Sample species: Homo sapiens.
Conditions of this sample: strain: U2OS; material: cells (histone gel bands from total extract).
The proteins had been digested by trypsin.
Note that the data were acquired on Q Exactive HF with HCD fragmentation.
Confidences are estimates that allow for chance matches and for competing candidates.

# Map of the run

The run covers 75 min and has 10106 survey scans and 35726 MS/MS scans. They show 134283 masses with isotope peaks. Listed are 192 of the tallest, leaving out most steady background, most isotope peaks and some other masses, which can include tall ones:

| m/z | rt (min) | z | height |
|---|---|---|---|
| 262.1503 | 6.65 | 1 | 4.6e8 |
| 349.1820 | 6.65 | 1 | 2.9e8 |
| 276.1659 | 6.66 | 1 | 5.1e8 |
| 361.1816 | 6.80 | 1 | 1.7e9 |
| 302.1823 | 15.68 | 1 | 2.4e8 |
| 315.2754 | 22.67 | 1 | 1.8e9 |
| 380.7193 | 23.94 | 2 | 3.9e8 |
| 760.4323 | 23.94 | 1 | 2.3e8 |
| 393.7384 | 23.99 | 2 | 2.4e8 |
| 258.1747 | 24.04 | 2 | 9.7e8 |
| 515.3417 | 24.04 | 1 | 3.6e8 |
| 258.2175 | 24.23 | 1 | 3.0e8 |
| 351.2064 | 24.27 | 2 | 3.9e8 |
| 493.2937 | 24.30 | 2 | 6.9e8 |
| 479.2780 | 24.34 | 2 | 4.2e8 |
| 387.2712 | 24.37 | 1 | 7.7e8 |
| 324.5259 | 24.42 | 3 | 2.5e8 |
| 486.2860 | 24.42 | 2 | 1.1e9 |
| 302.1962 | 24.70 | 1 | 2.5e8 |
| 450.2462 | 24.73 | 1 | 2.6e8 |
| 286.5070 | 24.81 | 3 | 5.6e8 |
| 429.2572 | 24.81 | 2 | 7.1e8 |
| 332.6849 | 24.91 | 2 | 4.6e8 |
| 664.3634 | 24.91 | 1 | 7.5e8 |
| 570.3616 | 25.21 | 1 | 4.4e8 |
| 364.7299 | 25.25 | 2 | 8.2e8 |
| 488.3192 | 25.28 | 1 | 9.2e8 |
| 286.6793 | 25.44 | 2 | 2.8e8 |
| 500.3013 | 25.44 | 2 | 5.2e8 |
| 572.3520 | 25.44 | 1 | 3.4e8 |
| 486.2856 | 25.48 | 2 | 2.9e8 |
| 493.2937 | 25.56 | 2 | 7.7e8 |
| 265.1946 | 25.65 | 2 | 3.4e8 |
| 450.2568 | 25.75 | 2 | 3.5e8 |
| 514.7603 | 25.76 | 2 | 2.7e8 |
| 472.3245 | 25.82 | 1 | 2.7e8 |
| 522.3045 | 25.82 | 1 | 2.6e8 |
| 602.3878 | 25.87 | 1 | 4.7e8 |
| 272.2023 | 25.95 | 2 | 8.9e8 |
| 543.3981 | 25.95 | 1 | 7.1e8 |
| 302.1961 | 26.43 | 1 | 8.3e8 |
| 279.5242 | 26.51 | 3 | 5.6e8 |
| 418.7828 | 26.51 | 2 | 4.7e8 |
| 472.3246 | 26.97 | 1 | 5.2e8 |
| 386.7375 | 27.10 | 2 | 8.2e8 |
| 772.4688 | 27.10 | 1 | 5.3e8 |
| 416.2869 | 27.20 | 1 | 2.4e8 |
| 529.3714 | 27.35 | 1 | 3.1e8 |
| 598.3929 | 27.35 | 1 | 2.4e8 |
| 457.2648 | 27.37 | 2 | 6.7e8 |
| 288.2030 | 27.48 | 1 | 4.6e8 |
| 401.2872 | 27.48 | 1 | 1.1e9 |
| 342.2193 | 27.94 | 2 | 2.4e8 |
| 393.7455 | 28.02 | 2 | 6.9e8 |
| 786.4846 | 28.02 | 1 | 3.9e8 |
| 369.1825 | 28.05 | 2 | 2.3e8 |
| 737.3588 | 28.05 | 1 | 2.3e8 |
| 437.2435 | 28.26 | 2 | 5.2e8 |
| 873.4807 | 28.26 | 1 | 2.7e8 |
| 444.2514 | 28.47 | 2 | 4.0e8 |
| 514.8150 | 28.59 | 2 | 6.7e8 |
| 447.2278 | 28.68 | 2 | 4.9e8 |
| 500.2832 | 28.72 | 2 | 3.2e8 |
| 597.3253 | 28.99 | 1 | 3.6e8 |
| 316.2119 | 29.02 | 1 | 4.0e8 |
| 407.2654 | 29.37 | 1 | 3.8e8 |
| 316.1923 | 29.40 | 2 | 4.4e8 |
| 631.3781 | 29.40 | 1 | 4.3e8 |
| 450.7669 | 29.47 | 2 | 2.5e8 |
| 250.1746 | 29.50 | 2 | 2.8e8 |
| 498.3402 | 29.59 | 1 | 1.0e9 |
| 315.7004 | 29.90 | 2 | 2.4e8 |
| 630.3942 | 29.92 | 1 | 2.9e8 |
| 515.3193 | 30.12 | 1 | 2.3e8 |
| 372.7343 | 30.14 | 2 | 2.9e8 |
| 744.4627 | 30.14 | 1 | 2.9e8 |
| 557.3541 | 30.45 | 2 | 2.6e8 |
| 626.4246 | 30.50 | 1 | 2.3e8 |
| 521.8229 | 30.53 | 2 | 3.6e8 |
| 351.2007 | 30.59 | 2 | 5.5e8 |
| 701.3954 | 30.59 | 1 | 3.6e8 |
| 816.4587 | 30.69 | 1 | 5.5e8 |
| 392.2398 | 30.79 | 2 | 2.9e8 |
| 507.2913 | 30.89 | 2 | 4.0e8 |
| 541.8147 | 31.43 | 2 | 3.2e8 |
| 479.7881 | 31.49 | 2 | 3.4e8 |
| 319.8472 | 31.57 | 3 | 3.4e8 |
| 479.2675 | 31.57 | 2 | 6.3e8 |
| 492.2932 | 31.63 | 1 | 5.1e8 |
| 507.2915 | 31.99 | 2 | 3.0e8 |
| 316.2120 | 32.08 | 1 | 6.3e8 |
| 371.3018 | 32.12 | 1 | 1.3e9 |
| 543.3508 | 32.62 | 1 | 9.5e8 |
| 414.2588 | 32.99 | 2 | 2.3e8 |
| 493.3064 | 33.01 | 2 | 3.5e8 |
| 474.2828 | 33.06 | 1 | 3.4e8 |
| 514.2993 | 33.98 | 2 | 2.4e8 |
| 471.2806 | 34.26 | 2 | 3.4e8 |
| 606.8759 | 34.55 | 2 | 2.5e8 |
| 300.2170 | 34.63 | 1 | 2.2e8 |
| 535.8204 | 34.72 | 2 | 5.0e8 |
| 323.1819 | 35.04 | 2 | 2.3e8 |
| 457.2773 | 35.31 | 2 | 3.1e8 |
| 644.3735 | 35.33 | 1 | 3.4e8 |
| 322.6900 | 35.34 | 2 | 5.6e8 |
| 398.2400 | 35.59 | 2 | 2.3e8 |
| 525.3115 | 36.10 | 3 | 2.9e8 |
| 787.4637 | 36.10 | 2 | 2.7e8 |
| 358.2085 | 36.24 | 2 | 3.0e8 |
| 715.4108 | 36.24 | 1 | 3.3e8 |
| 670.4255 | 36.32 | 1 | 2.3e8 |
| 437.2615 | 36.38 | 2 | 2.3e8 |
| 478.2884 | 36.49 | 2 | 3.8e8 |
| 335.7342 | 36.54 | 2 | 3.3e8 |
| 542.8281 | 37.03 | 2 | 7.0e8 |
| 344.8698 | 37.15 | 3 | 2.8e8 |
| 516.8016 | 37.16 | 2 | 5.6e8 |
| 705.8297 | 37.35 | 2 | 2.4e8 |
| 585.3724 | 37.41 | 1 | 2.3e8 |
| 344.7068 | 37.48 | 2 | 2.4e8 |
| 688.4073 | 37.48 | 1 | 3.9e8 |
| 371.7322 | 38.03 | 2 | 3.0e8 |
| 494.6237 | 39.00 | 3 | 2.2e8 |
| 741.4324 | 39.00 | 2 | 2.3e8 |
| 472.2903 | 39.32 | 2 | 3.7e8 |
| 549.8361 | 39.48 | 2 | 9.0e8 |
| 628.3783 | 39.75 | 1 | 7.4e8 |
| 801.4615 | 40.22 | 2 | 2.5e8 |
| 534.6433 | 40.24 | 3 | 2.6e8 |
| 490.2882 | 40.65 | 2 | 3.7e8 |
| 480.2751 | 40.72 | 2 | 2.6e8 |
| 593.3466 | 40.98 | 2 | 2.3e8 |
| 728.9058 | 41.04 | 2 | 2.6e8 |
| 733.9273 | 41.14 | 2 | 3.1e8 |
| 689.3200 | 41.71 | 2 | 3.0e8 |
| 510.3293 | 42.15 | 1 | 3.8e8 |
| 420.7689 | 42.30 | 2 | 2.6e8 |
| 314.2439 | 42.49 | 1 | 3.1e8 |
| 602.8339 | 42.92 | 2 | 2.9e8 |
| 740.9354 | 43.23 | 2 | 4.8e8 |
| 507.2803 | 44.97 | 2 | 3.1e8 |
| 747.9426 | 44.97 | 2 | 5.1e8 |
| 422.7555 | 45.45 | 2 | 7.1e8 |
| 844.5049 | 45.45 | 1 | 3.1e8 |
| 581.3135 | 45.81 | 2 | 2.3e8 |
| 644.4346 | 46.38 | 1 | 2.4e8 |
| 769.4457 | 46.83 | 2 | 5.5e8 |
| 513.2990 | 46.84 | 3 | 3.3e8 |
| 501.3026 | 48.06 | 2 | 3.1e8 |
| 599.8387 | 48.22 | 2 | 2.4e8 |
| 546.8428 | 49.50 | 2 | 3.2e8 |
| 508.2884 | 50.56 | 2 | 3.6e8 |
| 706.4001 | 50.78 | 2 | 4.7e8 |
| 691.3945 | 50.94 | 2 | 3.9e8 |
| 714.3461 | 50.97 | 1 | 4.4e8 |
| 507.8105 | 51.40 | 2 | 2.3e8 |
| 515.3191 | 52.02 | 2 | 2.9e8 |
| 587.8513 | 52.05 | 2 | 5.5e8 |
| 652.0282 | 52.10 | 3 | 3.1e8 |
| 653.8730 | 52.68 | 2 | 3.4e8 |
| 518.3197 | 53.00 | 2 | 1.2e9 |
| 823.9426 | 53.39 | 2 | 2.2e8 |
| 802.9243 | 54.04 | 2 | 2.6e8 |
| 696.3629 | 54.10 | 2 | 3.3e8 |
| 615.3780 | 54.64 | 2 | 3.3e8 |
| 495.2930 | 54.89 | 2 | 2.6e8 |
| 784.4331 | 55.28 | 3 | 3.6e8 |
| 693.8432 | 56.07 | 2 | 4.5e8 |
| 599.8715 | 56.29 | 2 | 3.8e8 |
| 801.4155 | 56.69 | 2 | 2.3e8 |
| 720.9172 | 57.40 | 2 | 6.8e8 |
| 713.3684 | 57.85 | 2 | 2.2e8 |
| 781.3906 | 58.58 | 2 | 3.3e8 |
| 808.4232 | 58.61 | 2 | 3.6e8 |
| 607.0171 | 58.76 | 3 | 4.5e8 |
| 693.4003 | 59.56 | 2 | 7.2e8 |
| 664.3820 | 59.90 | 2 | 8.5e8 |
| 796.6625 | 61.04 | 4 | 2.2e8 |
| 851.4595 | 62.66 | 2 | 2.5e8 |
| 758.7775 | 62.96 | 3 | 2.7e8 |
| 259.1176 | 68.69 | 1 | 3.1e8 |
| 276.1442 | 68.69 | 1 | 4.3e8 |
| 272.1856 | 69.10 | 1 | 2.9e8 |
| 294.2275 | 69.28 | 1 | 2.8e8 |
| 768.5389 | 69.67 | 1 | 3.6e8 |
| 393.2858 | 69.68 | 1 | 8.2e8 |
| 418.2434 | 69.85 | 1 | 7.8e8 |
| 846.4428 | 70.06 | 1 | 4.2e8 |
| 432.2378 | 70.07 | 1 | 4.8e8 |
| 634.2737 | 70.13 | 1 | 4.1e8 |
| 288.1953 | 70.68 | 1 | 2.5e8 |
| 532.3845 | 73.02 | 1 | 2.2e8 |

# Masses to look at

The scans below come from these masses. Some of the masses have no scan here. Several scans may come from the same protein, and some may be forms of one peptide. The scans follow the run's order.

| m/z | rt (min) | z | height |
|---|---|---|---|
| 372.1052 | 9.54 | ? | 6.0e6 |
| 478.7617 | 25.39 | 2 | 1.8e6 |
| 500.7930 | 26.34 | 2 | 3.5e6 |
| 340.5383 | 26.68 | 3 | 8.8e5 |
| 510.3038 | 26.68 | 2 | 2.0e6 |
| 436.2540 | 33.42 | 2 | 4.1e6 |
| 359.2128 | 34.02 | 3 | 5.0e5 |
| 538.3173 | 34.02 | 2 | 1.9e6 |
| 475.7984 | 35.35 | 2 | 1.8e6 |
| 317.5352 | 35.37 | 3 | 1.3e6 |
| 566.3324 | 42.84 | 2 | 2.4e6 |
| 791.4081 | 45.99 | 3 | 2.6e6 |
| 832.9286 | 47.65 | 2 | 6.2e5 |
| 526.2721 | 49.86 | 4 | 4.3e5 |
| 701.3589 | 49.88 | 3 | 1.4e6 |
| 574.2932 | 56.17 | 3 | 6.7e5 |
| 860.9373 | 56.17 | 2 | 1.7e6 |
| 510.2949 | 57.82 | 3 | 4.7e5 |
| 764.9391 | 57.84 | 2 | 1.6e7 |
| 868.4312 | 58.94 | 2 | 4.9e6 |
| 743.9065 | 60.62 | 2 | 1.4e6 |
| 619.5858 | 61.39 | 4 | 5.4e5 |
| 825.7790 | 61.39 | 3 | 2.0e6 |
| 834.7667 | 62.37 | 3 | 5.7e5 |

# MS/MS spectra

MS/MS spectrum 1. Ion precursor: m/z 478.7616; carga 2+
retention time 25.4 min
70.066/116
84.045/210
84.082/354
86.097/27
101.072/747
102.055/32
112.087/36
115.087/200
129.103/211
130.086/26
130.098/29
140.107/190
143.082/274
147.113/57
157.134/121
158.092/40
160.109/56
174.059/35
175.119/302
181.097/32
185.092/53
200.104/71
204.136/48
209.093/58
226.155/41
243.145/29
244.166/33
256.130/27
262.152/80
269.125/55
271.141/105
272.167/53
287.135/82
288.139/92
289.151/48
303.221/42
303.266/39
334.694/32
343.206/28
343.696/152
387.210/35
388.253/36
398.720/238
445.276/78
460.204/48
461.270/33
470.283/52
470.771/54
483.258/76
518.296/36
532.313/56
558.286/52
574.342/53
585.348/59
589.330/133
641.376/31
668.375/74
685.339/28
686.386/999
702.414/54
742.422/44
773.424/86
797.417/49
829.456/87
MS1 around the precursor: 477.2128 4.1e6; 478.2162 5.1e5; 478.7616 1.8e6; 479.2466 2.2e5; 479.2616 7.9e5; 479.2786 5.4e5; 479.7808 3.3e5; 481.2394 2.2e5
Putative IDs:
* AAQPGSGK(prop)GK: 90%
Protein: Lupus La protein (SSB, P05455)
Peaks accounted for:
70.066/116 Imm-P
84.045/210 Imm-Q-NH3
84.082/354 Imm-K-NH3
86.097/27 n/a
101.072/747 Imm-Q
102.055/32 n/a
112.087/36 n/a
115.087/200 a2+
129.103/211 y1-H2O+
130.086/26 y1-NH3+
130.098/29 n/a
140.107/190 n/a
143.082/274 b2+
147.113/57 y1+
157.134/121 n/a
158.092/40 n/a
160.109/56 n/a
174.059/35 n/a
175.119/302 n/a
181.097/32 n/a
185.092/53 n/a
200.104/71 internal-AQ
204.136/48 y2+
209.093/58 n/a
226.155/41 n/a
243.145/29 a3+
244.166/33 n/a
256.130/27 n/a
262.152/80 n/a
269.125/55 n/a
271.141/105 b3+
272.167/53 n/a
287.135/82 n/a
288.139/92 n/a
289.151/48 n/a
303.221/42 n/a
303.266/39 n/a
334.694/32 y7-H2O++
343.206/28 n/a
343.696/152 y7++
387.210/35 n/a
388.253/36 y3+
398.720/238 y8-H2O++
445.276/78 y4+
460.204/48 n/a
461.270/33 n/a
470.283/52 n/a
470.771/54 n/a
483.258/76 internal-PGSGK(prop)
518.296/36 n/a
532.313/56 y5+
558.286/52 n/a
574.342/53 n/a
585.348/59 n/a
589.330/133 y6+
641.376/31 n/a
668.375/74 y7-H2O+
685.339/28 n/a
686.386/999 y7+
702.414/54 n/a
742.422/44 n/a
773.424/86 n/a
797.417/49 y8-NH3+
829.456/87 n/a

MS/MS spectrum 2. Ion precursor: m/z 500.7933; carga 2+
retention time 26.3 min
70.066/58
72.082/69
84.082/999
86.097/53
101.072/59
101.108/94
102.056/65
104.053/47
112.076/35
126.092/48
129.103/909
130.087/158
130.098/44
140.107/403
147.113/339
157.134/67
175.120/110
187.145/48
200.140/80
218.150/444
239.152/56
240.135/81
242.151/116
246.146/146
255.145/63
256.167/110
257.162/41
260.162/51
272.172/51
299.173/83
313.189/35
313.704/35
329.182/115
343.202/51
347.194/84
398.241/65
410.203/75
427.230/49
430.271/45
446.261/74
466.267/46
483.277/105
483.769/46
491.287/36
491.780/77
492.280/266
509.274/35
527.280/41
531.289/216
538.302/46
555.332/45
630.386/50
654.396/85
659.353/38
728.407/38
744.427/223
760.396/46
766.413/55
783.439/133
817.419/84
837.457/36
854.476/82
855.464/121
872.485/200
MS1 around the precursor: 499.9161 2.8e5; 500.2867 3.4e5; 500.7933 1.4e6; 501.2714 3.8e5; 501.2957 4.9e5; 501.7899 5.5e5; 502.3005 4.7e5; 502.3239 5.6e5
Putative IDs:
* KQNK(prop)VEAK: 90%
Protein: Lupus La protein (SSB, P05455)
Peaks accounted for:
70.066/58 n/a
72.082/69 Imm-V
84.082/999 Imm-K-NH3
86.097/53 n/a
101.072/59 Imm-Q
101.108/94 a1+
102.056/65 Imm-E
104.053/47 n/a
112.076/35 n/a
126.092/48 n/a
129.103/909 y1-H2O+
130.087/158 y1-NH3+
130.098/44 n/a
140.107/403 n/a
147.113/339 y1+
157.134/67 n/a
175.120/110 n/a
187.145/48 n/a
200.140/80 y2-H2O+
218.150/444 y2+
239.152/56 b2-H2O+
240.135/81 b2-NH3+
242.151/116 n/a
246.146/146 n/a
255.145/63 n/a
256.167/110 n/a
257.162/41 b2+
260.162/51 n/a
272.172/51 n/a
299.173/83 n/a
313.189/35 n/a
313.704/35 n/a
329.182/115 y3-H2O+
343.202/51 n/a
347.194/84 y3+
398.241/65 internal-NK(prop)V
410.203/75 n/a
427.230/49 internal-QNK(prop)
430.271/45 n/a
446.261/74 y4+
466.267/46 n/a
483.277/105 n/a
483.769/46 n/a
491.287/36 n/a
491.780/77 n/a
492.280/266 prec-NH3++
509.274/35 n/a
527.280/41 internal-NK(prop)VE
531.289/216 n/a
538.302/46 b4-NH3+
555.332/45 b4+
630.386/50 y5+
654.396/85 b5+
659.353/38 n/a
728.407/38 n/a
744.427/223 y6+
760.396/46 n/a
766.413/55 b6-NH3+
783.439/133 b6+
817.419/84 n/a
837.457/36 b7-NH3+
854.476/82 b7+
855.464/121 y7-NH3+
872.485/200 y7+

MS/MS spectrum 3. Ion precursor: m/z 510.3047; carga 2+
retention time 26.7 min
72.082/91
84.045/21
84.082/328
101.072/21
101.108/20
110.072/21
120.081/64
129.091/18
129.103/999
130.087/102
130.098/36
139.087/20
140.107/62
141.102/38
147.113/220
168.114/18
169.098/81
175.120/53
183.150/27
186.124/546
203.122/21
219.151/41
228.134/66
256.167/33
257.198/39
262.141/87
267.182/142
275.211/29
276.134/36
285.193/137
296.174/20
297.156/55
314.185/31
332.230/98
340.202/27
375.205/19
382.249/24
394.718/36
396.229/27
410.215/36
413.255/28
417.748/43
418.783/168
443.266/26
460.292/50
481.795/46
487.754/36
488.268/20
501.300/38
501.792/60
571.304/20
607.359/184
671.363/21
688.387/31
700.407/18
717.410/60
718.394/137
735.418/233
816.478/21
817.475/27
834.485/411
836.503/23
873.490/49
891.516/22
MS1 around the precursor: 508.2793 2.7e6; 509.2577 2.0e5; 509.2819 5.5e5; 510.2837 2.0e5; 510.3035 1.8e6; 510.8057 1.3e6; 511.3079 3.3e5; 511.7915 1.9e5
Putative IDs:
* GKVQFQGKK: 99%
Protein: Lupus La protein (SSB, P05455)
Peaks accounted for:
72.082/91 Imm-V
84.045/21 Imm-Q-NH3
84.082/328 Imm-K-NH3
101.072/21 Imm-Q
101.108/20 Imm-K
110.072/21 n/a
120.081/64 Imm-F
129.091/18 n/a
129.103/999 y1-H2O+
130.087/102 y1-NH3+
130.098/36 n/a
139.087/20 n/a
140.107/62 n/a
141.102/38 n/a
147.113/220 y1+
168.114/18 b2-H2O+
169.098/81 b2-NH3+
175.120/53 n/a
183.150/27 n/a
186.124/546 b2+
203.122/21 n/a
219.151/41 n/a
228.134/66 internal-VQ
256.167/33 n/a
257.198/39 a3+
262.141/87 n/a
267.182/142 b3-H2O+
275.211/29 y2+
276.134/36 internal-QF
285.193/137 b3+
296.174/20 n/a
297.156/55 n/a
314.185/31 internal-QGK
332.230/98 y3+
340.202/27 n/a
375.205/19 internal-VQF
382.249/24 n/a
394.718/36 n/a
396.229/27 b4-NH3+
410.215/36 n/a
413.255/28 b4+
417.748/43 y7++
418.783/168 n/a
443.266/26 y4-NH3+
460.292/50 y4+
481.795/46 y8++
487.754/36 n/a
488.268/20 n/a
501.300/38 prec-H2O++
501.792/60 prec-NH3++
571.304/20 n/a
607.359/184 y5+
671.363/21 b6-NH3+
688.387/31 b6+
700.407/18 n/a
717.410/60 n/a
718.394/137 y6-NH3+
735.418/233 y6+
816.478/21 n/a
817.475/27 n/a
834.485/411 y7+
836.503/23 n/a
873.490/49 b8+
891.516/22 n/a

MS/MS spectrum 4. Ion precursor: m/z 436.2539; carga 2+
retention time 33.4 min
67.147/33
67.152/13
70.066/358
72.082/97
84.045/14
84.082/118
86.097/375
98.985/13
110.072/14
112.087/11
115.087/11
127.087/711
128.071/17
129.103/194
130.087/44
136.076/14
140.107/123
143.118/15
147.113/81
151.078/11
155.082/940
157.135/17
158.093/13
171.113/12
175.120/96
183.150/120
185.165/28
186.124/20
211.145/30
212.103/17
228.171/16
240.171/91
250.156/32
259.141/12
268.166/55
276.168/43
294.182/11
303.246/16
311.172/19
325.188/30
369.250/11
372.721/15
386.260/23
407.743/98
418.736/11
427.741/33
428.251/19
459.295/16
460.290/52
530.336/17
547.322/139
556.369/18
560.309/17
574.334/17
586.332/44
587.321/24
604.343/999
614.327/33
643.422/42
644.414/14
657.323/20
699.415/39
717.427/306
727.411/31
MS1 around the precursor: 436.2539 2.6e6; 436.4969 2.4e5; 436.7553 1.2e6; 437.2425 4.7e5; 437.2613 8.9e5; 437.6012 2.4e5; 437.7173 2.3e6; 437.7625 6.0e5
Putative IDs:
* GPIGSK(prop)TR: 90%
Protein: ATP synthase F(1) complex subunit alpha, mitochondrial (ATP5F1A, P25705)
Peaks accounted for:
67.147/33 n/a
67.152/13 n/a
70.066/358 Imm-P
72.082/97 n/a
84.045/14 n/a
84.082/118 n/a
86.097/375 Imm-L/I
98.985/13 n/a
110.072/14 n/a
112.087/11 Imm-R-NH3
115.087/11 n/a
127.087/711 a2+
128.071/17 n/a
129.103/194 n/a
130.087/44 n/a
136.076/14 n/a
140.107/123 n/a
143.118/15 internal-IG-CO
147.113/81 n/a
151.078/11 n/a
155.082/940 b2+
157.135/17 n/a
158.093/13 y1-NH3+
171.113/12 internal-IG
175.120/96 y1+
183.150/120 internal-PI-CO
185.165/28 n/a
186.124/20 n/a
211.145/30 internal-PI
212.103/17 n/a
228.171/16 n/a
240.171/91 a3+
250.156/32 b3-H2O+
259.141/12 y2-NH3+
268.166/55 b3+
276.168/43 y2+
294.182/11 n/a
303.246/16 n/a
311.172/19 n/a
325.188/30 b4+
369.250/11 n/a
372.721/15 n/a
386.260/23 n/a
407.743/98 y7++
418.736/11 n/a
427.741/33 prec-NH3++
428.251/19 n/a
459.295/16 n/a
460.290/52 y3+
530.336/17 n/a
547.322/139 y4+
556.369/18 n/a
560.309/17 n/a
574.334/17 n/a
586.332/44 y5-H2O+
587.321/24 y5-NH3+
604.343/999 y5+
614.327/33 n/a
643.422/42 n/a
644.414/14 n/a
657.323/20 n/a
699.415/39 y6-H2O+
717.427/306 y6+
727.411/31 n/a

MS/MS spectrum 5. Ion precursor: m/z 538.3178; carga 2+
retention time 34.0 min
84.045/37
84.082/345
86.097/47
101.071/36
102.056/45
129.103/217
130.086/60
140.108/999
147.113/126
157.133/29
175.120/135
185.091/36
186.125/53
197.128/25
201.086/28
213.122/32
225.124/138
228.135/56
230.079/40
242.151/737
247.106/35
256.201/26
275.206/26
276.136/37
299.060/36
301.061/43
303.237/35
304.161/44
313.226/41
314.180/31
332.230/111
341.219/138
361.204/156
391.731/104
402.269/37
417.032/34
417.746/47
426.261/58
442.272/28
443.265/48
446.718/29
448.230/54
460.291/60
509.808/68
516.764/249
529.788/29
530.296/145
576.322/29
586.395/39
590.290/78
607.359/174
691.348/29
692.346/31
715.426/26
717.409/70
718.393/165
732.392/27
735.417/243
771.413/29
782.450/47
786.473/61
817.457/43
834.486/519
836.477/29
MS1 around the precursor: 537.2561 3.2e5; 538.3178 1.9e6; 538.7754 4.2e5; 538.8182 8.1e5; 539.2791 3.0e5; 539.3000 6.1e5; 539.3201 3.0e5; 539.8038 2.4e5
Relative to scan 3, the neutral mass is about 56.03 Da heavier. The peaks in common include that scan's y1+, y2+, y3+, y4+, y5+, y6+, y7+ and y7++. Shifted by that mass, divided by the ion's charge: scan 3's b2+ to 242.151, b3+ to 341.219, y8++ to 509.808.
Putative IDs:
* GK(prop)VQFQGKK: 90%
Protein: Lupus La protein (SSB, P05455)
Peaks accounted for:
84.045/37 Imm-Q-NH3
84.082/345 Imm-K-NH3
86.097/47 n/a
101.071/36 Imm-Q
102.056/45 n/a
129.103/217 y1-H2O+
130.086/60 y1-NH3+
140.108/999 n/a
147.113/126 y1+
157.133/29 n/a
175.120/135 n/a
185.091/36 n/a
186.125/53 internal-GK
197.128/25 n/a
201.086/28 n/a
213.122/32 n/a
225.124/138 b2-NH3+
228.135/56 internal-VQ
230.079/40 n/a
242.151/737 b2+
247.106/35 n/a
256.201/26 n/a
275.206/26 y2+
276.136/37 internal-QF
299.060/36 n/a
301.061/43 n/a
303.237/35 n/a
304.161/44 n/a
313.226/41 a3+
314.180/31 n/a
332.230/111 y3+
341.219/138 b3+
361.204/156 n/a
391.731/104 n/a
402.269/37 n/a
417.032/34 n/a
417.746/47 y7++
426.261/58 n/a
442.272/28 n/a
443.265/48 y4-NH3+
446.718/29 n/a
448.230/54 n/a
460.291/60 y4+
509.808/68 y8++
516.764/249 n/a
529.788/29 n/a
530.296/145 n/a
576.322/29 n/a
586.395/39 n/a
590.290/78 n/a
607.359/174 y5+
691.348/29 n/a
692.346/31 n/a
715.426/26 n/a
717.409/70 n/a
718.393/165 y6-NH3+
732.392/27 n/a
735.417/243 y6+
771.413/29 n/a
782.450/47 n/a
786.473/61 n/a
817.457/43 y7-NH3+
834.486/519 y7+
836.477/29 n/a

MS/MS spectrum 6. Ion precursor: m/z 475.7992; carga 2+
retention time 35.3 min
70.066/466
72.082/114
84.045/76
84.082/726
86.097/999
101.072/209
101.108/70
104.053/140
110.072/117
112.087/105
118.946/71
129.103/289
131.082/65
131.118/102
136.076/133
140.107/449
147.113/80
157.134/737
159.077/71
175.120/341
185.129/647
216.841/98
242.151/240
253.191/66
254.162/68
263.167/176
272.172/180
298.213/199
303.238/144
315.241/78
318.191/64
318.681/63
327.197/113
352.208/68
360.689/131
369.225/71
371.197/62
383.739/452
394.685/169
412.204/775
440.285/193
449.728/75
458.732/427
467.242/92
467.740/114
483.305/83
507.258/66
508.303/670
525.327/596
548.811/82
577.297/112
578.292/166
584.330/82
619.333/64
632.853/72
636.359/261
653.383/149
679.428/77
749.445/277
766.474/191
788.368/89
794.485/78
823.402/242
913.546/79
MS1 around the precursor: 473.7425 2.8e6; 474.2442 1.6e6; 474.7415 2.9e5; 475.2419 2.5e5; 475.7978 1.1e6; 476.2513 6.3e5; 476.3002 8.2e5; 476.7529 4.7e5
Putative IDs:
* ALLQPRPR: 99%
Protein: NF-kappa-B inhibitor beta (NFKBIB, Q15653)
Peaks accounted for:
70.066/466 Imm-P
72.082/114 n/a
84.045/76 Imm-Q-NH3
84.082/726 n/a
86.097/999 Imm-L/I
101.072/209 Imm-Q
101.108/70 n/a
104.053/140 n/a
110.072/117 n/a
112.087/105 Imm-R-NH3
118.946/71 n/a
129.103/289 n/a
131.082/65 n/a
131.118/102 n/a
136.076/133 n/a
140.107/449 n/a
147.113/80 n/a
157.134/737 a2+
159.077/71 n/a
175.120/341 y1+
185.129/647 b2+
216.841/98 n/a
242.151/240 internal-LQ
253.191/66 n/a
254.162/68 y2-H2O+
263.167/176 y4++
272.172/180 y2+
298.213/199 b3+
303.238/144 n/a
315.241/78 n/a
318.191/64 n/a
318.681/63 y5-NH3++
327.197/113 y5++
352.208/68 n/a
360.689/131 n/a
369.225/71 n/a
371.197/62 n/a
383.739/452 y6++
394.685/169 n/a
412.204/775 n/a
440.285/193 y7++
449.728/75 n/a
458.732/427 n/a
467.242/92 n/a
467.740/114 n/a
483.305/83 n/a
507.258/66 n/a
508.303/670 y4-NH3+
525.327/596 y4+
548.811/82 n/a
577.297/112 n/a
578.292/166 n/a
584.330/82 n/a
619.333/64 n/a
632.853/72 n/a
636.359/261 y5-NH3+
653.383/149 y5+
679.428/77 b6+
749.445/277 y6-NH3+
766.474/191 y6+
788.368/89 n/a
794.485/78 n/a
823.402/242 n/a
913.546/79 n/a

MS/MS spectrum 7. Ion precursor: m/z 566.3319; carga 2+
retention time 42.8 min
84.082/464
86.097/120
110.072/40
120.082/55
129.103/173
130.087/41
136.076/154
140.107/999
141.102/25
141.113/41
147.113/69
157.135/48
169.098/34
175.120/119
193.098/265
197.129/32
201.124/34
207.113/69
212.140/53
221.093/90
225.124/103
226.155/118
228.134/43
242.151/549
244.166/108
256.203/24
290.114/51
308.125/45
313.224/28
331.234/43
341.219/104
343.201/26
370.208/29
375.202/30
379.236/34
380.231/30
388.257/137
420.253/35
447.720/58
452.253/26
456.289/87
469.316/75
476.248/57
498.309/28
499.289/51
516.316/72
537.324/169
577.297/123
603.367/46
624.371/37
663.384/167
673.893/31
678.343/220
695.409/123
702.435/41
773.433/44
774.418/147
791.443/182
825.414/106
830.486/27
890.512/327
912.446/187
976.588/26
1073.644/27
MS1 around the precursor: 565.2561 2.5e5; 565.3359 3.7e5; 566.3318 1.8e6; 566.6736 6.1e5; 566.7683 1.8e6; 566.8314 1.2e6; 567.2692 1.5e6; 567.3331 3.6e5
Against scan 5, this peptide measures about 56.03 Da heavier. Shared peaks include scan 5's b2+, b3+ and y1+. Moved by the same mass: that scan's y2+ to 331.234, y3+ to 388.257, y4+ to 516.316, y5+ to 663.384, y6+ to 791.443.
Putative IDs:
* GK(prop)VQFQGK(prop)K: 90%
Protein: Lupus La protein (SSB, P05455)
Peaks accounted for:
84.082/464 Imm-K-NH3
86.097/120 n/a
110.072/40 n/a
120.082/55 Imm-F
129.103/173 y1-H2O+
130.087/41 y1-NH3+
136.076/154 n/a
140.107/999 n/a
141.102/25 n/a
141.113/41 n/a
147.113/69 y1+
157.135/48 n/a
169.098/34 n/a
175.120/119 n/a
193.098/265 n/a
197.129/32 n/a
201.124/34 n/a
207.113/69 n/a
212.140/53 n/a
221.093/90 n/a
225.124/103 b2-NH3+
226.155/118 n/a
228.134/43 n/a
242.151/549 b2+
244.166/108 n/a
256.203/24 n/a
290.114/51 n/a
308.125/45 n/a
313.224/28 a3+
331.234/43 y2+
341.219/104 b3+
343.201/26 n/a
370.208/29 internal-QGK(prop)
375.202/30 internal-VQF
379.236/34 n/a
380.231/30 n/a
388.257/137 y3+
420.253/35 n/a
447.720/58 n/a
452.253/26 b4-NH3+
456.289/87 n/a
469.316/75 n/a
476.248/57 n/a
498.309/28 y4-H2O+
499.289/51 y4-NH3+
516.316/72 y4+
537.324/169 n/a
577.297/123 n/a
603.367/46 n/a
624.371/37 n/a
663.384/167 y5+
673.893/31 n/a
678.343/220 n/a
695.409/123 n/a
702.435/41 n/a
773.433/44 n/a
774.418/147 y6-NH3+
791.443/182 y6+
825.414/106 n/a
830.486/27 n/a
890.512/327 y7+
912.446/187 n/a
976.588/26 n/a
1073.644/27 n/a

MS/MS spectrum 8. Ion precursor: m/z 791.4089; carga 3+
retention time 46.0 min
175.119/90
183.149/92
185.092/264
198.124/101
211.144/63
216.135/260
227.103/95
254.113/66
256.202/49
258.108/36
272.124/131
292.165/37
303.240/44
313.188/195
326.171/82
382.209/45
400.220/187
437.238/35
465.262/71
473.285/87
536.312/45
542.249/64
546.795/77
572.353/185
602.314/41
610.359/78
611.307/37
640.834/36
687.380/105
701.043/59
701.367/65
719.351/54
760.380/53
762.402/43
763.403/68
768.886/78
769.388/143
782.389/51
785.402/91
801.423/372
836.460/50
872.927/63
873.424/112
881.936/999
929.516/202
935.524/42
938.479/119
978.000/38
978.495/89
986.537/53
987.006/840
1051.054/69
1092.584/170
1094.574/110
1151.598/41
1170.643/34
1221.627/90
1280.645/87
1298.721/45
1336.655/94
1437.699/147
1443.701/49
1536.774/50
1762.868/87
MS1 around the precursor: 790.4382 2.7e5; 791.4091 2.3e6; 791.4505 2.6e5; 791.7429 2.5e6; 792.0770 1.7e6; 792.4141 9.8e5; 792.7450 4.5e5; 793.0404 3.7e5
Putative IDs:
* SPSKPLPEVTDEYKNDVK(prop)NR: 90%
Protein: Lupus La protein (SSB, P05455)
Peaks accounted for:
175.119/90 y1+
183.149/92 internal-PL-CO
185.092/264 b2+
198.124/101 internal-SK-H2O
211.144/63 internal-PL
216.135/260 internal-SK
227.103/95 internal-PE
254.113/66 b3-H2O+
256.202/49 n/a
258.108/36 n/a
272.124/131 b3+
292.165/37 internal-YK
303.240/44 n/a
313.188/195 internal-PSK
326.171/82 internal-PEV
382.209/45 b4-H2O+
400.220/187 b4+
437.238/35 internal-PLPE
465.262/71 y7++
473.285/87 y3+
536.312/45 internal-PLPEV
542.249/64 internal-PEVTD
546.795/77 y8++
572.353/185 y4+
602.314/41 y9-H2O++
610.359/78 b6+
611.307/37 n/a
640.834/36 n/a
687.380/105 y5+
701.043/59 y17+++
701.367/65 n/a
719.351/54 y11++
760.380/53 y12-NH3++
762.402/43 y19+++
763.403/68 n/a
768.886/78 y12++
769.388/143 y12++ isotope
782.389/51 n/a
785.402/91 prec-H2O+++
801.423/372 y6+
836.460/50 b8+
872.927/63 y14-H2O++
873.424/112 y14-NH3++
881.936/999 y14++
929.516/202 y7+
935.524/42 b9+
938.479/119 y15++
978.000/38 y16-H2O++
978.495/89 y16-NH3++
986.537/53 n/a
987.006/840 y16++
1051.054/69 y17++
1092.584/170 y8+
1094.574/110 y18++
1151.598/41 b11+
1170.643/34 n/a
1221.627/90 y9+
1280.645/87 b12+
1298.721/45 n/a
1336.655/94 y10+
1437.699/147 y11+
1443.701/49 b13+
1536.774/50 y12+
1762.868/87 y14+

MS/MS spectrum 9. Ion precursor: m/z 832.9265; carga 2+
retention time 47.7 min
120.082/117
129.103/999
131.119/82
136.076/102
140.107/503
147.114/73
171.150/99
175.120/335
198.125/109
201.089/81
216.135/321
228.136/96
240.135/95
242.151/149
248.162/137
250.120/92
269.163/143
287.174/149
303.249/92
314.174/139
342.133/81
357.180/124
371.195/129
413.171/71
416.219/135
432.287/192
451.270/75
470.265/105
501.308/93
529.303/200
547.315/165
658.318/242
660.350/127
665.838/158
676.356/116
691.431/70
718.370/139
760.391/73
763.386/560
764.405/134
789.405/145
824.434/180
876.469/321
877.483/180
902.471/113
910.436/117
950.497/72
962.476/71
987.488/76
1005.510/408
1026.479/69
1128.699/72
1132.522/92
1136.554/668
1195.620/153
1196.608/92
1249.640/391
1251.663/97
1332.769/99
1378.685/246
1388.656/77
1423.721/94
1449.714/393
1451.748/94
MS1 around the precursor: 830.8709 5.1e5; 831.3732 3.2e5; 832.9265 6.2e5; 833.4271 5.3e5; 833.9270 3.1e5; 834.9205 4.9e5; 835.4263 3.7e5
Putative IDs:
* SKAELMEISEDK(prop)TK: 90%
Protein: Lupus La protein (SSB, P05455)
Peaks accounted for:
120.082/117 n/a
129.103/999 y1-H2O+
131.119/82 n/a
136.076/102 n/a
140.107/503 n/a
147.114/73 y1+
171.150/99 n/a
175.120/335 n/a
198.125/109 b2-H2O+
201.089/81 internal-AE
216.135/321 b2+
228.136/96 n/a
240.135/95 n/a
242.151/149 n/a
248.162/137 y2+
250.120/92 n/a
269.163/143 b3-H2O+
287.174/149 b3+
303.249/92 n/a
314.174/139 internal-AEL
342.133/81 n/a
357.180/124 n/a
371.195/129 n/a
413.171/71 n/a
416.219/135 b4+
432.287/192 y3+
451.270/75 n/a
470.265/105 n/a
501.308/93 a5+
529.303/200 b5+
547.315/165 y4+
658.318/242 n/a
660.350/127 b6+
665.838/158 n/a
676.356/116 y5+
691.431/70 n/a
718.370/139 n/a
760.391/73 n/a
763.386/560 y6+
764.405/134 n/a
789.405/145 y13++
824.434/180 n/a
876.469/321 y7+
877.483/180 n/a
902.471/113 b8+
910.436/117 n/a
950.497/72 n/a
962.476/71 n/a
987.488/76 y8-H2O+
1005.510/408 y8+
1026.479/69 n/a
1128.699/72 n/a
1132.522/92 n/a
1136.554/668 y9+
1195.620/153 n/a
1196.608/92 n/a
1249.640/391 y10+
1251.663/97 n/a
1332.769/99 n/a
1378.685/246 y11+
1388.656/77 n/a
1423.721/94 n/a
1449.714/393 y12+
1451.748/94 n/a

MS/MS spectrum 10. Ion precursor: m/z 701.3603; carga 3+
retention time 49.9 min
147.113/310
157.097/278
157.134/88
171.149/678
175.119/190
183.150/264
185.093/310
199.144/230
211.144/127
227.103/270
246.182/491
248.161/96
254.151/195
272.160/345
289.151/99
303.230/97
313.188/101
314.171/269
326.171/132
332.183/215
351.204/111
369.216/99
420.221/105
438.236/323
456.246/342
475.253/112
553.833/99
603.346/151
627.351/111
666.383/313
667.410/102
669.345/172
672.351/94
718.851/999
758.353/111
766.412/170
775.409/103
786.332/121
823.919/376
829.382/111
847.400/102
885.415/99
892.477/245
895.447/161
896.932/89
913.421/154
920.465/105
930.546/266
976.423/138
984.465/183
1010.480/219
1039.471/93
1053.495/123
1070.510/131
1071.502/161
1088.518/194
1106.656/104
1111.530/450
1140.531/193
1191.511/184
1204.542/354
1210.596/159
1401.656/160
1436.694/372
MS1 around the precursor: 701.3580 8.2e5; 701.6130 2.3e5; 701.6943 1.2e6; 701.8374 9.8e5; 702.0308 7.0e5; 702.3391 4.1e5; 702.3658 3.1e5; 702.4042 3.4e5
Putative IDs:
* SPSK(prop)PLPEVTDEYKNDVK: 90%
Protein: Lupus La protein (SSB, P05455)
Peaks accounted for:
147.113/310 y1+
157.097/278 a2+
157.134/88 n/a
171.149/678 n/a
175.119/190 n/a
183.150/264 internal-PL-CO
185.093/310 b2+
199.144/230 n/a
211.144/127 internal-PL
227.103/270 internal-PE
246.182/491 y2+
248.161/96 n/a
254.151/195 internal-SK(prop)-H2O
272.160/345 internal-SK(prop)
289.151/99 n/a
303.230/97 n/a
313.188/101 n/a
314.171/269 n/a
326.171/132 internal-PEV
332.183/215 n/a
351.204/111 internal-PSK(prop)-H2O
369.216/99 internal-PSK(prop)
420.221/105 n/a
438.236/323 b4-H2O+
456.246/342 b4+
475.253/112 y4+
553.833/99 n/a
603.346/151 y5+
627.351/111 n/a
666.383/313 b6+
667.410/102 n/a
669.345/172 n/a
672.351/94 y17+++
718.851/999 y12++
758.353/111 n/a
766.412/170 y6+
775.409/103 n/a
786.332/121 n/a
823.919/376 y14++
829.382/111 n/a
847.400/102 n/a
885.415/99 n/a
892.477/245 b8+
895.447/161 y7+
896.932/89 n/a
913.421/154 n/a
920.465/105 n/a
930.546/266 n/a
976.423/138 n/a
984.465/183 n/a
1010.480/219 y8+
1039.471/93 n/a
1053.495/123 n/a
1070.510/131 n/a
1071.502/161 n/a
1088.518/194 n/a
1106.656/104 n/a
1111.530/450 y9+
1140.531/193 n/a
1191.511/184 n/a
1204.542/354 n/a
1210.596/159 y10+
1401.656/160 n/a
1436.694/372 y12+

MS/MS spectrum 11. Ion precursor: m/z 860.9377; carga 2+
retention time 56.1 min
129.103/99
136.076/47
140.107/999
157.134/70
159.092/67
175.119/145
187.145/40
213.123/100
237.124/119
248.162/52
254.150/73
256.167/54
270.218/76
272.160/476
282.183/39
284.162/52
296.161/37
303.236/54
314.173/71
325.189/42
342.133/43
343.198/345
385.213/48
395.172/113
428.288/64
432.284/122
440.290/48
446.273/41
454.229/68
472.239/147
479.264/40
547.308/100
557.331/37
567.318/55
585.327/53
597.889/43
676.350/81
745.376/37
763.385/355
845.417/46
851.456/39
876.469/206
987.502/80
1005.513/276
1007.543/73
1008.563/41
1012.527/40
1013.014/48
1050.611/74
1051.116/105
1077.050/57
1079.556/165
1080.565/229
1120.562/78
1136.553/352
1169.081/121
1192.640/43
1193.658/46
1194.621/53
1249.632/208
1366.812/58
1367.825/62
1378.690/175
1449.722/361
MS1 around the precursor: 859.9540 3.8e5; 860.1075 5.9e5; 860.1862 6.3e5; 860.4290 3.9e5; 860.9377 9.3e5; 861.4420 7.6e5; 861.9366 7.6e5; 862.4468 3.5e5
Against scan 9, the neutral mass is about 56.02 Da heavier. The peaks in common include scan 9's y5+, y6+, y7+, y8+, y9+, y10+, y11+ and y12+. Moved by the same mass: that scan's b2+ to 272.160, b3+ to 343.198, b4+ to 472.239, b5+ to 585.327.
Putative IDs:
* SK(prop)AELMEISEDK(prop)TK: 90%
Protein: Lupus La protein (SSB, P05455)
Peaks accounted for:
129.103/99 y1-H2O+
136.076/47 n/a
140.107/999 n/a
157.134/70 n/a
159.092/67 n/a
175.119/145 n/a
187.145/40 n/a
213.123/100 n/a
237.124/119 n/a
248.162/52 y2+
254.150/73 b2-H2O+
256.167/54 internal-K(prop)A
270.218/76 n/a
272.160/476 b2+
282.183/39 n/a
284.162/52 n/a
296.161/37 internal-AEL-H2O
303.236/54 n/a
314.173/71 internal-AEL
325.189/42 b3-H2O+
342.133/43 n/a
343.198/345 b3+
385.213/48 n/a
395.172/113 n/a
428.288/64 n/a
432.284/122 y3+
440.290/48 n/a
446.273/41 n/a
454.229/68 b4-H2O+
472.239/147 b4+
479.264/40 n/a
547.308/100 y4+
557.331/37 a5+
567.318/55 b5-H2O+
585.327/53 b5+
597.889/43 n/a
676.350/81 y5+
745.376/37 y6-H2O+
763.385/355 y6+
845.417/46 b7+
851.456/39 n/a
876.469/206 y7+
987.502/80 y8-H2O+
1005.513/276 y8+
1007.543/73 n/a
1008.563/41 n/a
1012.527/40 n/a
1013.014/48 n/a
1050.611/74 n/a
1051.116/105 n/a
1077.050/57 n/a
1079.556/165 n/a
1080.565/229 n/a
1120.562/78 n/a
1136.553/352 y9+
1169.081/121 n/a
1192.640/43 n/a
1193.658/46 n/a
1194.621/53 n/a
1249.632/208 y10+
1366.812/58 n/a
1367.825/62 n/a
1378.690/175 y11+
1449.722/361 y12+

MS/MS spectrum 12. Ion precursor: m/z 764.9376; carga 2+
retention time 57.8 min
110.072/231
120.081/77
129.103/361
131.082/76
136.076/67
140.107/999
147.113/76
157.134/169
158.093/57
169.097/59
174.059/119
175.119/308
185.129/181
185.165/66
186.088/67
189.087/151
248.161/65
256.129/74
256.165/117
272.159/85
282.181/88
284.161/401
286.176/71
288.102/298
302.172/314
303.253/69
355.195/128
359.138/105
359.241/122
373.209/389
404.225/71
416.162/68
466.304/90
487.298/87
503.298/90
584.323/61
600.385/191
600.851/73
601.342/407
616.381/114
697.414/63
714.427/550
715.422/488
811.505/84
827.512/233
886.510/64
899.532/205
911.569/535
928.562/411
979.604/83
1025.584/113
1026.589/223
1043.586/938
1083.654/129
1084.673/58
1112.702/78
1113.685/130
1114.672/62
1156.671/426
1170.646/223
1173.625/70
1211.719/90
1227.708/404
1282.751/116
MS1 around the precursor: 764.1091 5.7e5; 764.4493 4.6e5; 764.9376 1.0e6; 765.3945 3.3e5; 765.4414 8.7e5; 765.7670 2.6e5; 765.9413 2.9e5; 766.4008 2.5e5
Putative IDs:
* TSIAIDTIINQK(prop)R: 90%
Protein: ATP synthase F(1) complex subunit alpha, mitochondrial (ATP5F1A, P25705)
Peaks accounted for:
110.072/231 n/a
120.081/77 n/a
129.103/361 n/a
131.082/76 n/a
136.076/67 n/a
140.107/999 n/a
147.113/76 n/a
157.134/169 internal-IA-CO
158.093/57 y1-NH3+
169.097/59 n/a
174.059/119 n/a
175.119/308 y1+
185.129/181 internal-IA
185.165/66 n/a
186.088/67 n/a
189.087/151 b2+
248.161/65 n/a
256.129/74 n/a
256.165/117 n/a
272.159/85 internal-SIA
282.181/88 n/a
284.161/401 b3-H2O+
286.176/71 n/a
288.102/298 n/a
302.172/314 b3+
303.253/69 n/a
355.195/128 b4-H2O+
359.138/105 n/a
359.241/122 y2+
373.209/389 b4+
404.225/71 n/a
416.162/68 n/a
466.304/90 n/a
487.298/87 y3+
503.298/90 n/a
584.323/61 n/a
600.385/191 n/a
600.851/73 n/a
601.342/407 y4+
616.381/114 n/a
697.414/63 n/a
714.427/550 y5+
715.422/488 n/a
811.505/84 n/a
827.512/233 y6+
886.510/64 n/a
899.532/205 n/a
911.569/535 n/a
928.562/411 y7+
979.604/83 n/a
1025.584/113 y8-H2O+
1026.589/223 n/a
1043.586/938 y8+
1083.654/129 n/a
1084.673/58 n/a
1112.702/78 n/a
1113.685/130 n/a
1114.672/62 n/a
1156.671/426 y9+
1170.646/223 b11+
1173.625/70 n/a
1211.719/90 n/a
1227.708/404 y10+
1282.751/116 n/a

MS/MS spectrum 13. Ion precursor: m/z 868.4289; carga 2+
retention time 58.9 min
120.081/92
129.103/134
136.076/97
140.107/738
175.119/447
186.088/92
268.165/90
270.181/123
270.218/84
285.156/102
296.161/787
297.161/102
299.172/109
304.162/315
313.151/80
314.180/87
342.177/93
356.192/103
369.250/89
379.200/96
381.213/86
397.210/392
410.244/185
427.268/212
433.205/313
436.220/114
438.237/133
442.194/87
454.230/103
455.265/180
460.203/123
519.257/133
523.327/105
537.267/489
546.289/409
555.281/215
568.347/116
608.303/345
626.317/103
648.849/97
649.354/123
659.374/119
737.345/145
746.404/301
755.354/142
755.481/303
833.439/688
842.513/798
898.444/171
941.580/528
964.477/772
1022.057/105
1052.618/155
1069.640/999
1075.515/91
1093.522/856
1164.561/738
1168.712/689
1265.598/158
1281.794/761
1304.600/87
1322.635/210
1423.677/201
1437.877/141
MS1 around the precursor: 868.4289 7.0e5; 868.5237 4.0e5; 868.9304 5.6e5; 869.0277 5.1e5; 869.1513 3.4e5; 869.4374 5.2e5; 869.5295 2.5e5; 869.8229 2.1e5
Putative IDs:
* QK(prop)TGTAEMSSILEER: 90%
Protein: ATP synthase F(1) complex subunit alpha, mitochondrial (ATP5F1A, P25705)
Peaks accounted for:
120.081/92 n/a
129.103/134 n/a
136.076/97 n/a
140.107/738 n/a
175.119/447 y1+
186.088/92 n/a
268.165/90 n/a
270.181/123 n/a
270.218/84 n/a
285.156/102 n/a
296.161/787 b2-NH3+
297.161/102 n/a
299.172/109 n/a
304.162/315 y2+
313.151/80 n/a
314.180/87 n/a
342.177/93 n/a
356.192/103 n/a
369.250/89 n/a
379.200/96 n/a
381.213/86 n/a
397.210/392 b3-NH3+
410.244/185 n/a
427.268/212 n/a
433.205/313 y3+
436.220/114 n/a
438.237/133 n/a
442.194/87 n/a
454.230/103 b4-NH3+
455.265/180 n/a
460.203/123 n/a
519.257/133 n/a
523.327/105 n/a
537.267/489 n/a
546.289/409 y4+
555.281/215 b5-NH3+
568.347/116 n/a
608.303/345 n/a
626.317/103 b6-NH3+
648.849/97 n/a
649.354/123 n/a
659.374/119 y5+
737.345/145 n/a
746.404/301 y6+
755.354/142 b7-NH3+
755.481/303 n/a
833.439/688 y7+
842.513/798 n/a
898.444/171 n/a
941.580/528 n/a
964.477/772 y8+
1022.057/105 n/a
1052.618/155 n/a
1069.640/999 n/a
1075.515/91 y9-H2O+
1093.522/856 y9+
1164.561/738 y10+
1168.712/689 n/a
1265.598/158 y11+
1281.794/761 n/a
1304.600/87 n/a
1322.635/210 y12+
1423.677/201 y13+
1437.877/141 n/a

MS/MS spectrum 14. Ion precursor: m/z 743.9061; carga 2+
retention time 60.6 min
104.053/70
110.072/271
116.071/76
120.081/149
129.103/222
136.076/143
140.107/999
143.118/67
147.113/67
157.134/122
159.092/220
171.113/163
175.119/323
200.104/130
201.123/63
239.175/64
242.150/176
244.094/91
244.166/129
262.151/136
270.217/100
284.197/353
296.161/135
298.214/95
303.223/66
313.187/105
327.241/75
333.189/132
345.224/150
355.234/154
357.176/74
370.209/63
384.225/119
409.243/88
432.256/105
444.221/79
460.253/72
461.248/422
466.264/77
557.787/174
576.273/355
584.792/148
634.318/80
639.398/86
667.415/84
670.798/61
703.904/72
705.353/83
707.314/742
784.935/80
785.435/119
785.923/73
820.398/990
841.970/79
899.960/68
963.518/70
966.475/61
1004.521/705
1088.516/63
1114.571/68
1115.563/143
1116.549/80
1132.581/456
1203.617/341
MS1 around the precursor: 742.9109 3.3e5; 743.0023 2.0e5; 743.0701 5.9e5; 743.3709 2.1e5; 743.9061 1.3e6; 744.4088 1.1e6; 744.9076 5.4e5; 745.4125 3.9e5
Putative IDs:
* LGLAQK(prop)LMDQASR: 90%
Protein: N-alpha-acetyltransferase 10 (NAA10, P41227) (or a close relative)
Peaks accounted for:
104.053/70 Imm-M
110.072/271 n/a
116.071/76 n/a
120.081/149 n/a
129.103/222 n/a
136.076/143 n/a
140.107/999 n/a
143.118/67 a2+
147.113/67 n/a
157.134/122 n/a
159.092/220 n/a
171.113/163 b2+
175.119/323 y1+
200.104/130 internal-AQ
201.123/63 n/a
239.175/64 n/a
242.150/176 internal-GLA
244.094/91 internal-DQ
244.166/129 n/a
262.151/136 y2+
270.217/100 internal-K(prop)L-CO
284.197/353 b3+
296.161/135 n/a
298.214/95 internal-K(prop)L
303.223/66 n/a
313.187/105 internal-QK(prop)
327.241/75 a4+
333.189/132 y3+
345.224/150 n/a
355.234/154 b4+
357.176/74 n/a
370.209/63 internal-GLAQ
384.225/119 internal-AQK(prop)
409.243/88 n/a
432.256/105 n/a
444.221/79 y4-NH3+
460.253/72 n/a
461.248/422 y4+
466.264/77 b5-NH3+
557.787/174 y9-H2O++
576.273/355 y5+
584.792/148 n/a
634.318/80 n/a
639.398/86 n/a
667.415/84 b6+
670.798/61 n/a
703.904/72 n/a
705.353/83 n/a
707.314/742 y6+
784.935/80 n/a
785.435/119 n/a
785.923/73 n/a
820.398/990 y7+
841.970/79 n/a
899.960/68 n/a
963.518/70 n/a
966.475/61 n/a
1004.521/705 y8+
1088.516/63 n/a
1114.571/68 y9-H2O+
1115.563/143 n/a
1116.549/80 n/a
1132.581/456 y9+
1203.617/341 y10+

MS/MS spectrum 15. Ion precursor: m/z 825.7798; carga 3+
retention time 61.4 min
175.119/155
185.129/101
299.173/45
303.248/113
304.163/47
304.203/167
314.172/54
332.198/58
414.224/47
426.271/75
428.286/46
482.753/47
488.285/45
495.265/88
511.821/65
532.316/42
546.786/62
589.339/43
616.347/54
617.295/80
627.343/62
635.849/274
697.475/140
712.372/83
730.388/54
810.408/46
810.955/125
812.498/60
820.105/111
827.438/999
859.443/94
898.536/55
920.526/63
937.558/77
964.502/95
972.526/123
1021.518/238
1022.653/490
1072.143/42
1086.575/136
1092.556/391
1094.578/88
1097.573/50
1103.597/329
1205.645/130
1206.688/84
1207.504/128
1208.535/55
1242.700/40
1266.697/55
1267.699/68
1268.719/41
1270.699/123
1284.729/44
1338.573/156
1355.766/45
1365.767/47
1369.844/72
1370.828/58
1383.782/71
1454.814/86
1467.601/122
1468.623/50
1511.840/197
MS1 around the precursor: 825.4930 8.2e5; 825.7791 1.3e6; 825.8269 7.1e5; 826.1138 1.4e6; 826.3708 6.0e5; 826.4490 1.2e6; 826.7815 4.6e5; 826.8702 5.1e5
Putative IDs:
* RQGLEQFINK(prop)IAGHPLAQNER: 90%
Protein: Sorting nexin-12 (SNX12, Q9UMY4)
Peaks accounted for:
175.119/155 y1+
185.129/101 internal-IA
299.173/45 internal-NK(prop)
303.248/113 n/a
304.163/47 y2+
304.203/167 n/a
314.172/54 n/a
332.198/58 n/a
414.224/47 y7++
426.271/75 internal-K(prop)IAG
428.286/46 n/a
482.753/47 y8++
488.285/45 n/a
495.265/88 n/a
511.821/65 n/a
532.316/42 n/a
546.786/62 y10++
589.339/43 n/a
616.347/54 n/a
617.295/80 y5+
627.343/62 b10-NH3++
635.849/274 b10++
697.475/140 n/a
712.372/83 b6+
730.388/54 y6+
810.408/46 y7-NH3+
810.955/125 n/a
812.498/60 n/a
820.105/111 prec-NH3+++
827.438/999 y7+
859.443/94 b7+
898.536/55 n/a
920.526/63 n/a
937.558/77 n/a
964.502/95 y8+
972.526/123 b8+
1021.518/238 y9+
1022.653/490 n/a
1072.143/42 n/a
1086.575/136 b9+
1092.556/391 y10+
1094.578/88 n/a
1097.573/50 n/a
1103.597/329 n/a
1205.645/130 y11+
1206.688/84 n/a
1207.504/128 n/a
1208.535/55 n/a
1242.700/40 a10+
1266.697/55 n/a
1267.699/68 n/a
1268.719/41 n/a
1270.699/123 b10+
1284.729/44 n/a
1338.573/156 n/a
1355.766/45 n/a
1365.767/47 b11-H2O+
1369.844/72 n/a
1370.828/58 n/a
1383.782/71 b11+
1454.814/86 b12+
1467.601/122 n/a
1468.623/50 n/a
1511.840/197 b13+

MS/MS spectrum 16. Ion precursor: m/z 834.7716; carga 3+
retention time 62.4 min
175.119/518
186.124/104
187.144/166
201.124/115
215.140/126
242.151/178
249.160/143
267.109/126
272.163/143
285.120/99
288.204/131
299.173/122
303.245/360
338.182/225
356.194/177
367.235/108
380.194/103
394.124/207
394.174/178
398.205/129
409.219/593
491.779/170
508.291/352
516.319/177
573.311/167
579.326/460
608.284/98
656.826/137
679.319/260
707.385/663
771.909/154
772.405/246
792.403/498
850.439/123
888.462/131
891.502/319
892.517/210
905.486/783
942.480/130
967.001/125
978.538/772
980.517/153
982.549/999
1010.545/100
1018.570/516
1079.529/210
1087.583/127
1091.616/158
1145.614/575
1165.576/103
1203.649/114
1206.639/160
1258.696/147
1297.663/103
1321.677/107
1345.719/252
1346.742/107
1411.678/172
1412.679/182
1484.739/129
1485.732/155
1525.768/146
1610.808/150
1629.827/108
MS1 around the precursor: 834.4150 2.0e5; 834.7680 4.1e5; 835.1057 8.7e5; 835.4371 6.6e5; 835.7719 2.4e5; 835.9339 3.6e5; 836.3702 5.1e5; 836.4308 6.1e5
Putative IDs:
* DNGK(prop)HALIIYDDLSK(prop)QAVAYR: 90%
Protein: ATP synthase F(1) complex subunit alpha, mitochondrial (ATP5F1A, P25705)
Peaks accounted for:
175.119/518 y1+
186.124/104 n/a
187.144/166 n/a
201.124/115 internal-LS
215.140/126 n/a
242.151/178 internal-GK(prop)
249.160/143 n/a
267.109/126 n/a
272.163/143 internal-SK(prop)
285.120/99 n/a
288.204/131 n/a
299.173/122 internal-QAV
303.245/360 n/a
338.182/225 y2+
356.194/177 internal-NGK(prop)
367.235/108 n/a
380.194/103 n/a
394.124/207 internal-YDD
394.174/178 n/a
398.205/129 n/a
409.219/593 y3+
491.779/170 n/a
508.291/352 y4+
516.319/177 n/a
573.311/167 n/a
579.326/460 y5+
608.284/98 b5+
656.826/137 n/a
679.319/260 b6+
707.385/663 y6+
771.909/154 n/a
772.405/246 n/a
792.403/498 b7+
850.439/123 n/a
888.462/131 b8-NH3+
891.502/319 y7+
892.517/210 n/a
905.486/783 b8+
942.480/130 n/a
967.001/125 n/a
978.538/772 y8+
980.517/153 n/a
982.549/999 n/a
1010.545/100 n/a
1018.570/516 b9+
1079.529/210 n/a
1087.583/127 n/a
1091.616/158 y9+
1145.614/575 n/a
1165.576/103 n/a
1203.649/114 n/a
1206.639/160 y10+
1258.696/147 n/a
1297.663/103 n/a
1321.677/107 y11+
1345.719/252 n/a
1346.742/107 n/a
1411.678/172 b12+
1412.679/182 b12+ isotope
1484.739/129 y12+
1485.732/155 y12+ isotope
1525.768/146 n/a
1610.808/150 n/a
1629.827/108 n/a

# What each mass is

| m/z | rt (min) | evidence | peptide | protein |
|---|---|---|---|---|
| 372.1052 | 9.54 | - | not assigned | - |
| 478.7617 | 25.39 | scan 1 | AAQPGSGK(prop)GK | SSB |
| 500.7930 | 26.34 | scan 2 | KQNK(prop)VEAK | SSB |
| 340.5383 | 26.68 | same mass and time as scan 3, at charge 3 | GKVQFQGKK | SSB |
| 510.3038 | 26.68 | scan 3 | GKVQFQGKK | SSB |
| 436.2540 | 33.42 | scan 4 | GPIGSK(prop)TR | ATP5F1A |
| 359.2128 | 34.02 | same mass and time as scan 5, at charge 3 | GK(prop)VQFQGKK | SSB |
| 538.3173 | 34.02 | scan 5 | GK(prop)VQFQGKK | SSB |
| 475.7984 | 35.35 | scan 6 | ALLQPRPR | NFKBIB |
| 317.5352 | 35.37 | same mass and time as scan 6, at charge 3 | ALLQPRPR | NFKBIB |
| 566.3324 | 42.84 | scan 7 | GK(prop)VQFQGK(prop)K | SSB |
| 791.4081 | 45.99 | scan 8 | SPSKPLPEVTDEYKNDVK(prop)NR | SSB |
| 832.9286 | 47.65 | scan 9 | SKAELMEISEDK(prop)TK | SSB |
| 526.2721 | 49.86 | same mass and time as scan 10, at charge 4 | SPSK(prop)PLPEVTDEYKNDVK | SSB |
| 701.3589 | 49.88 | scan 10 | SPSK(prop)PLPEVTDEYKNDVK | SSB |
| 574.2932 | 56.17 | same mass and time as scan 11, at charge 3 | SK(prop)AELMEISEDK(prop)TK | SSB |
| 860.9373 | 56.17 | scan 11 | SK(prop)AELMEISEDK(prop)TK | SSB |
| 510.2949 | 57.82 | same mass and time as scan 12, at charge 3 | TSIAIDTIINQK(prop)R | ATP5F1A |
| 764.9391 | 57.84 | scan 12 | TSIAIDTIINQK(prop)R | ATP5F1A |
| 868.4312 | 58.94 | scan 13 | QK(prop)TGTAEMSSILEER | ATP5F1A |
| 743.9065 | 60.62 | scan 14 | LGLAQK(prop)LMDQASR | NAA10 (or a close relative) |
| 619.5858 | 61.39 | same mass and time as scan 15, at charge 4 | RQGLEQFINK(prop)IAGHPLAQNER | SNX12 |
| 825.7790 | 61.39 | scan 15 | RQGLEQFINK(prop)IAGHPLAQNER | SNX12 |
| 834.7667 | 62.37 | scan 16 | DNGK(prop)HALIIYDDLSK(prop)QAVAYR | ATP5F1A |

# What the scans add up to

- Scans 1, 2, 3, 5, 7, 8, 9, 10 and 11: 6 peptides of Lupus La protein (SSB, P05455). These scans cover residues 75-88, 92-111, 197-204 and 345-361 of its 408 residues.
- Scans 4, 12, 13 and 16: 4 peptides of ATP synthase F(1) complex subunit alpha, mitochondrial (ATP5F1A, P25705). These scans cover residues 44-58, 162-169, 219-231 and 302-322 of its 553 residues.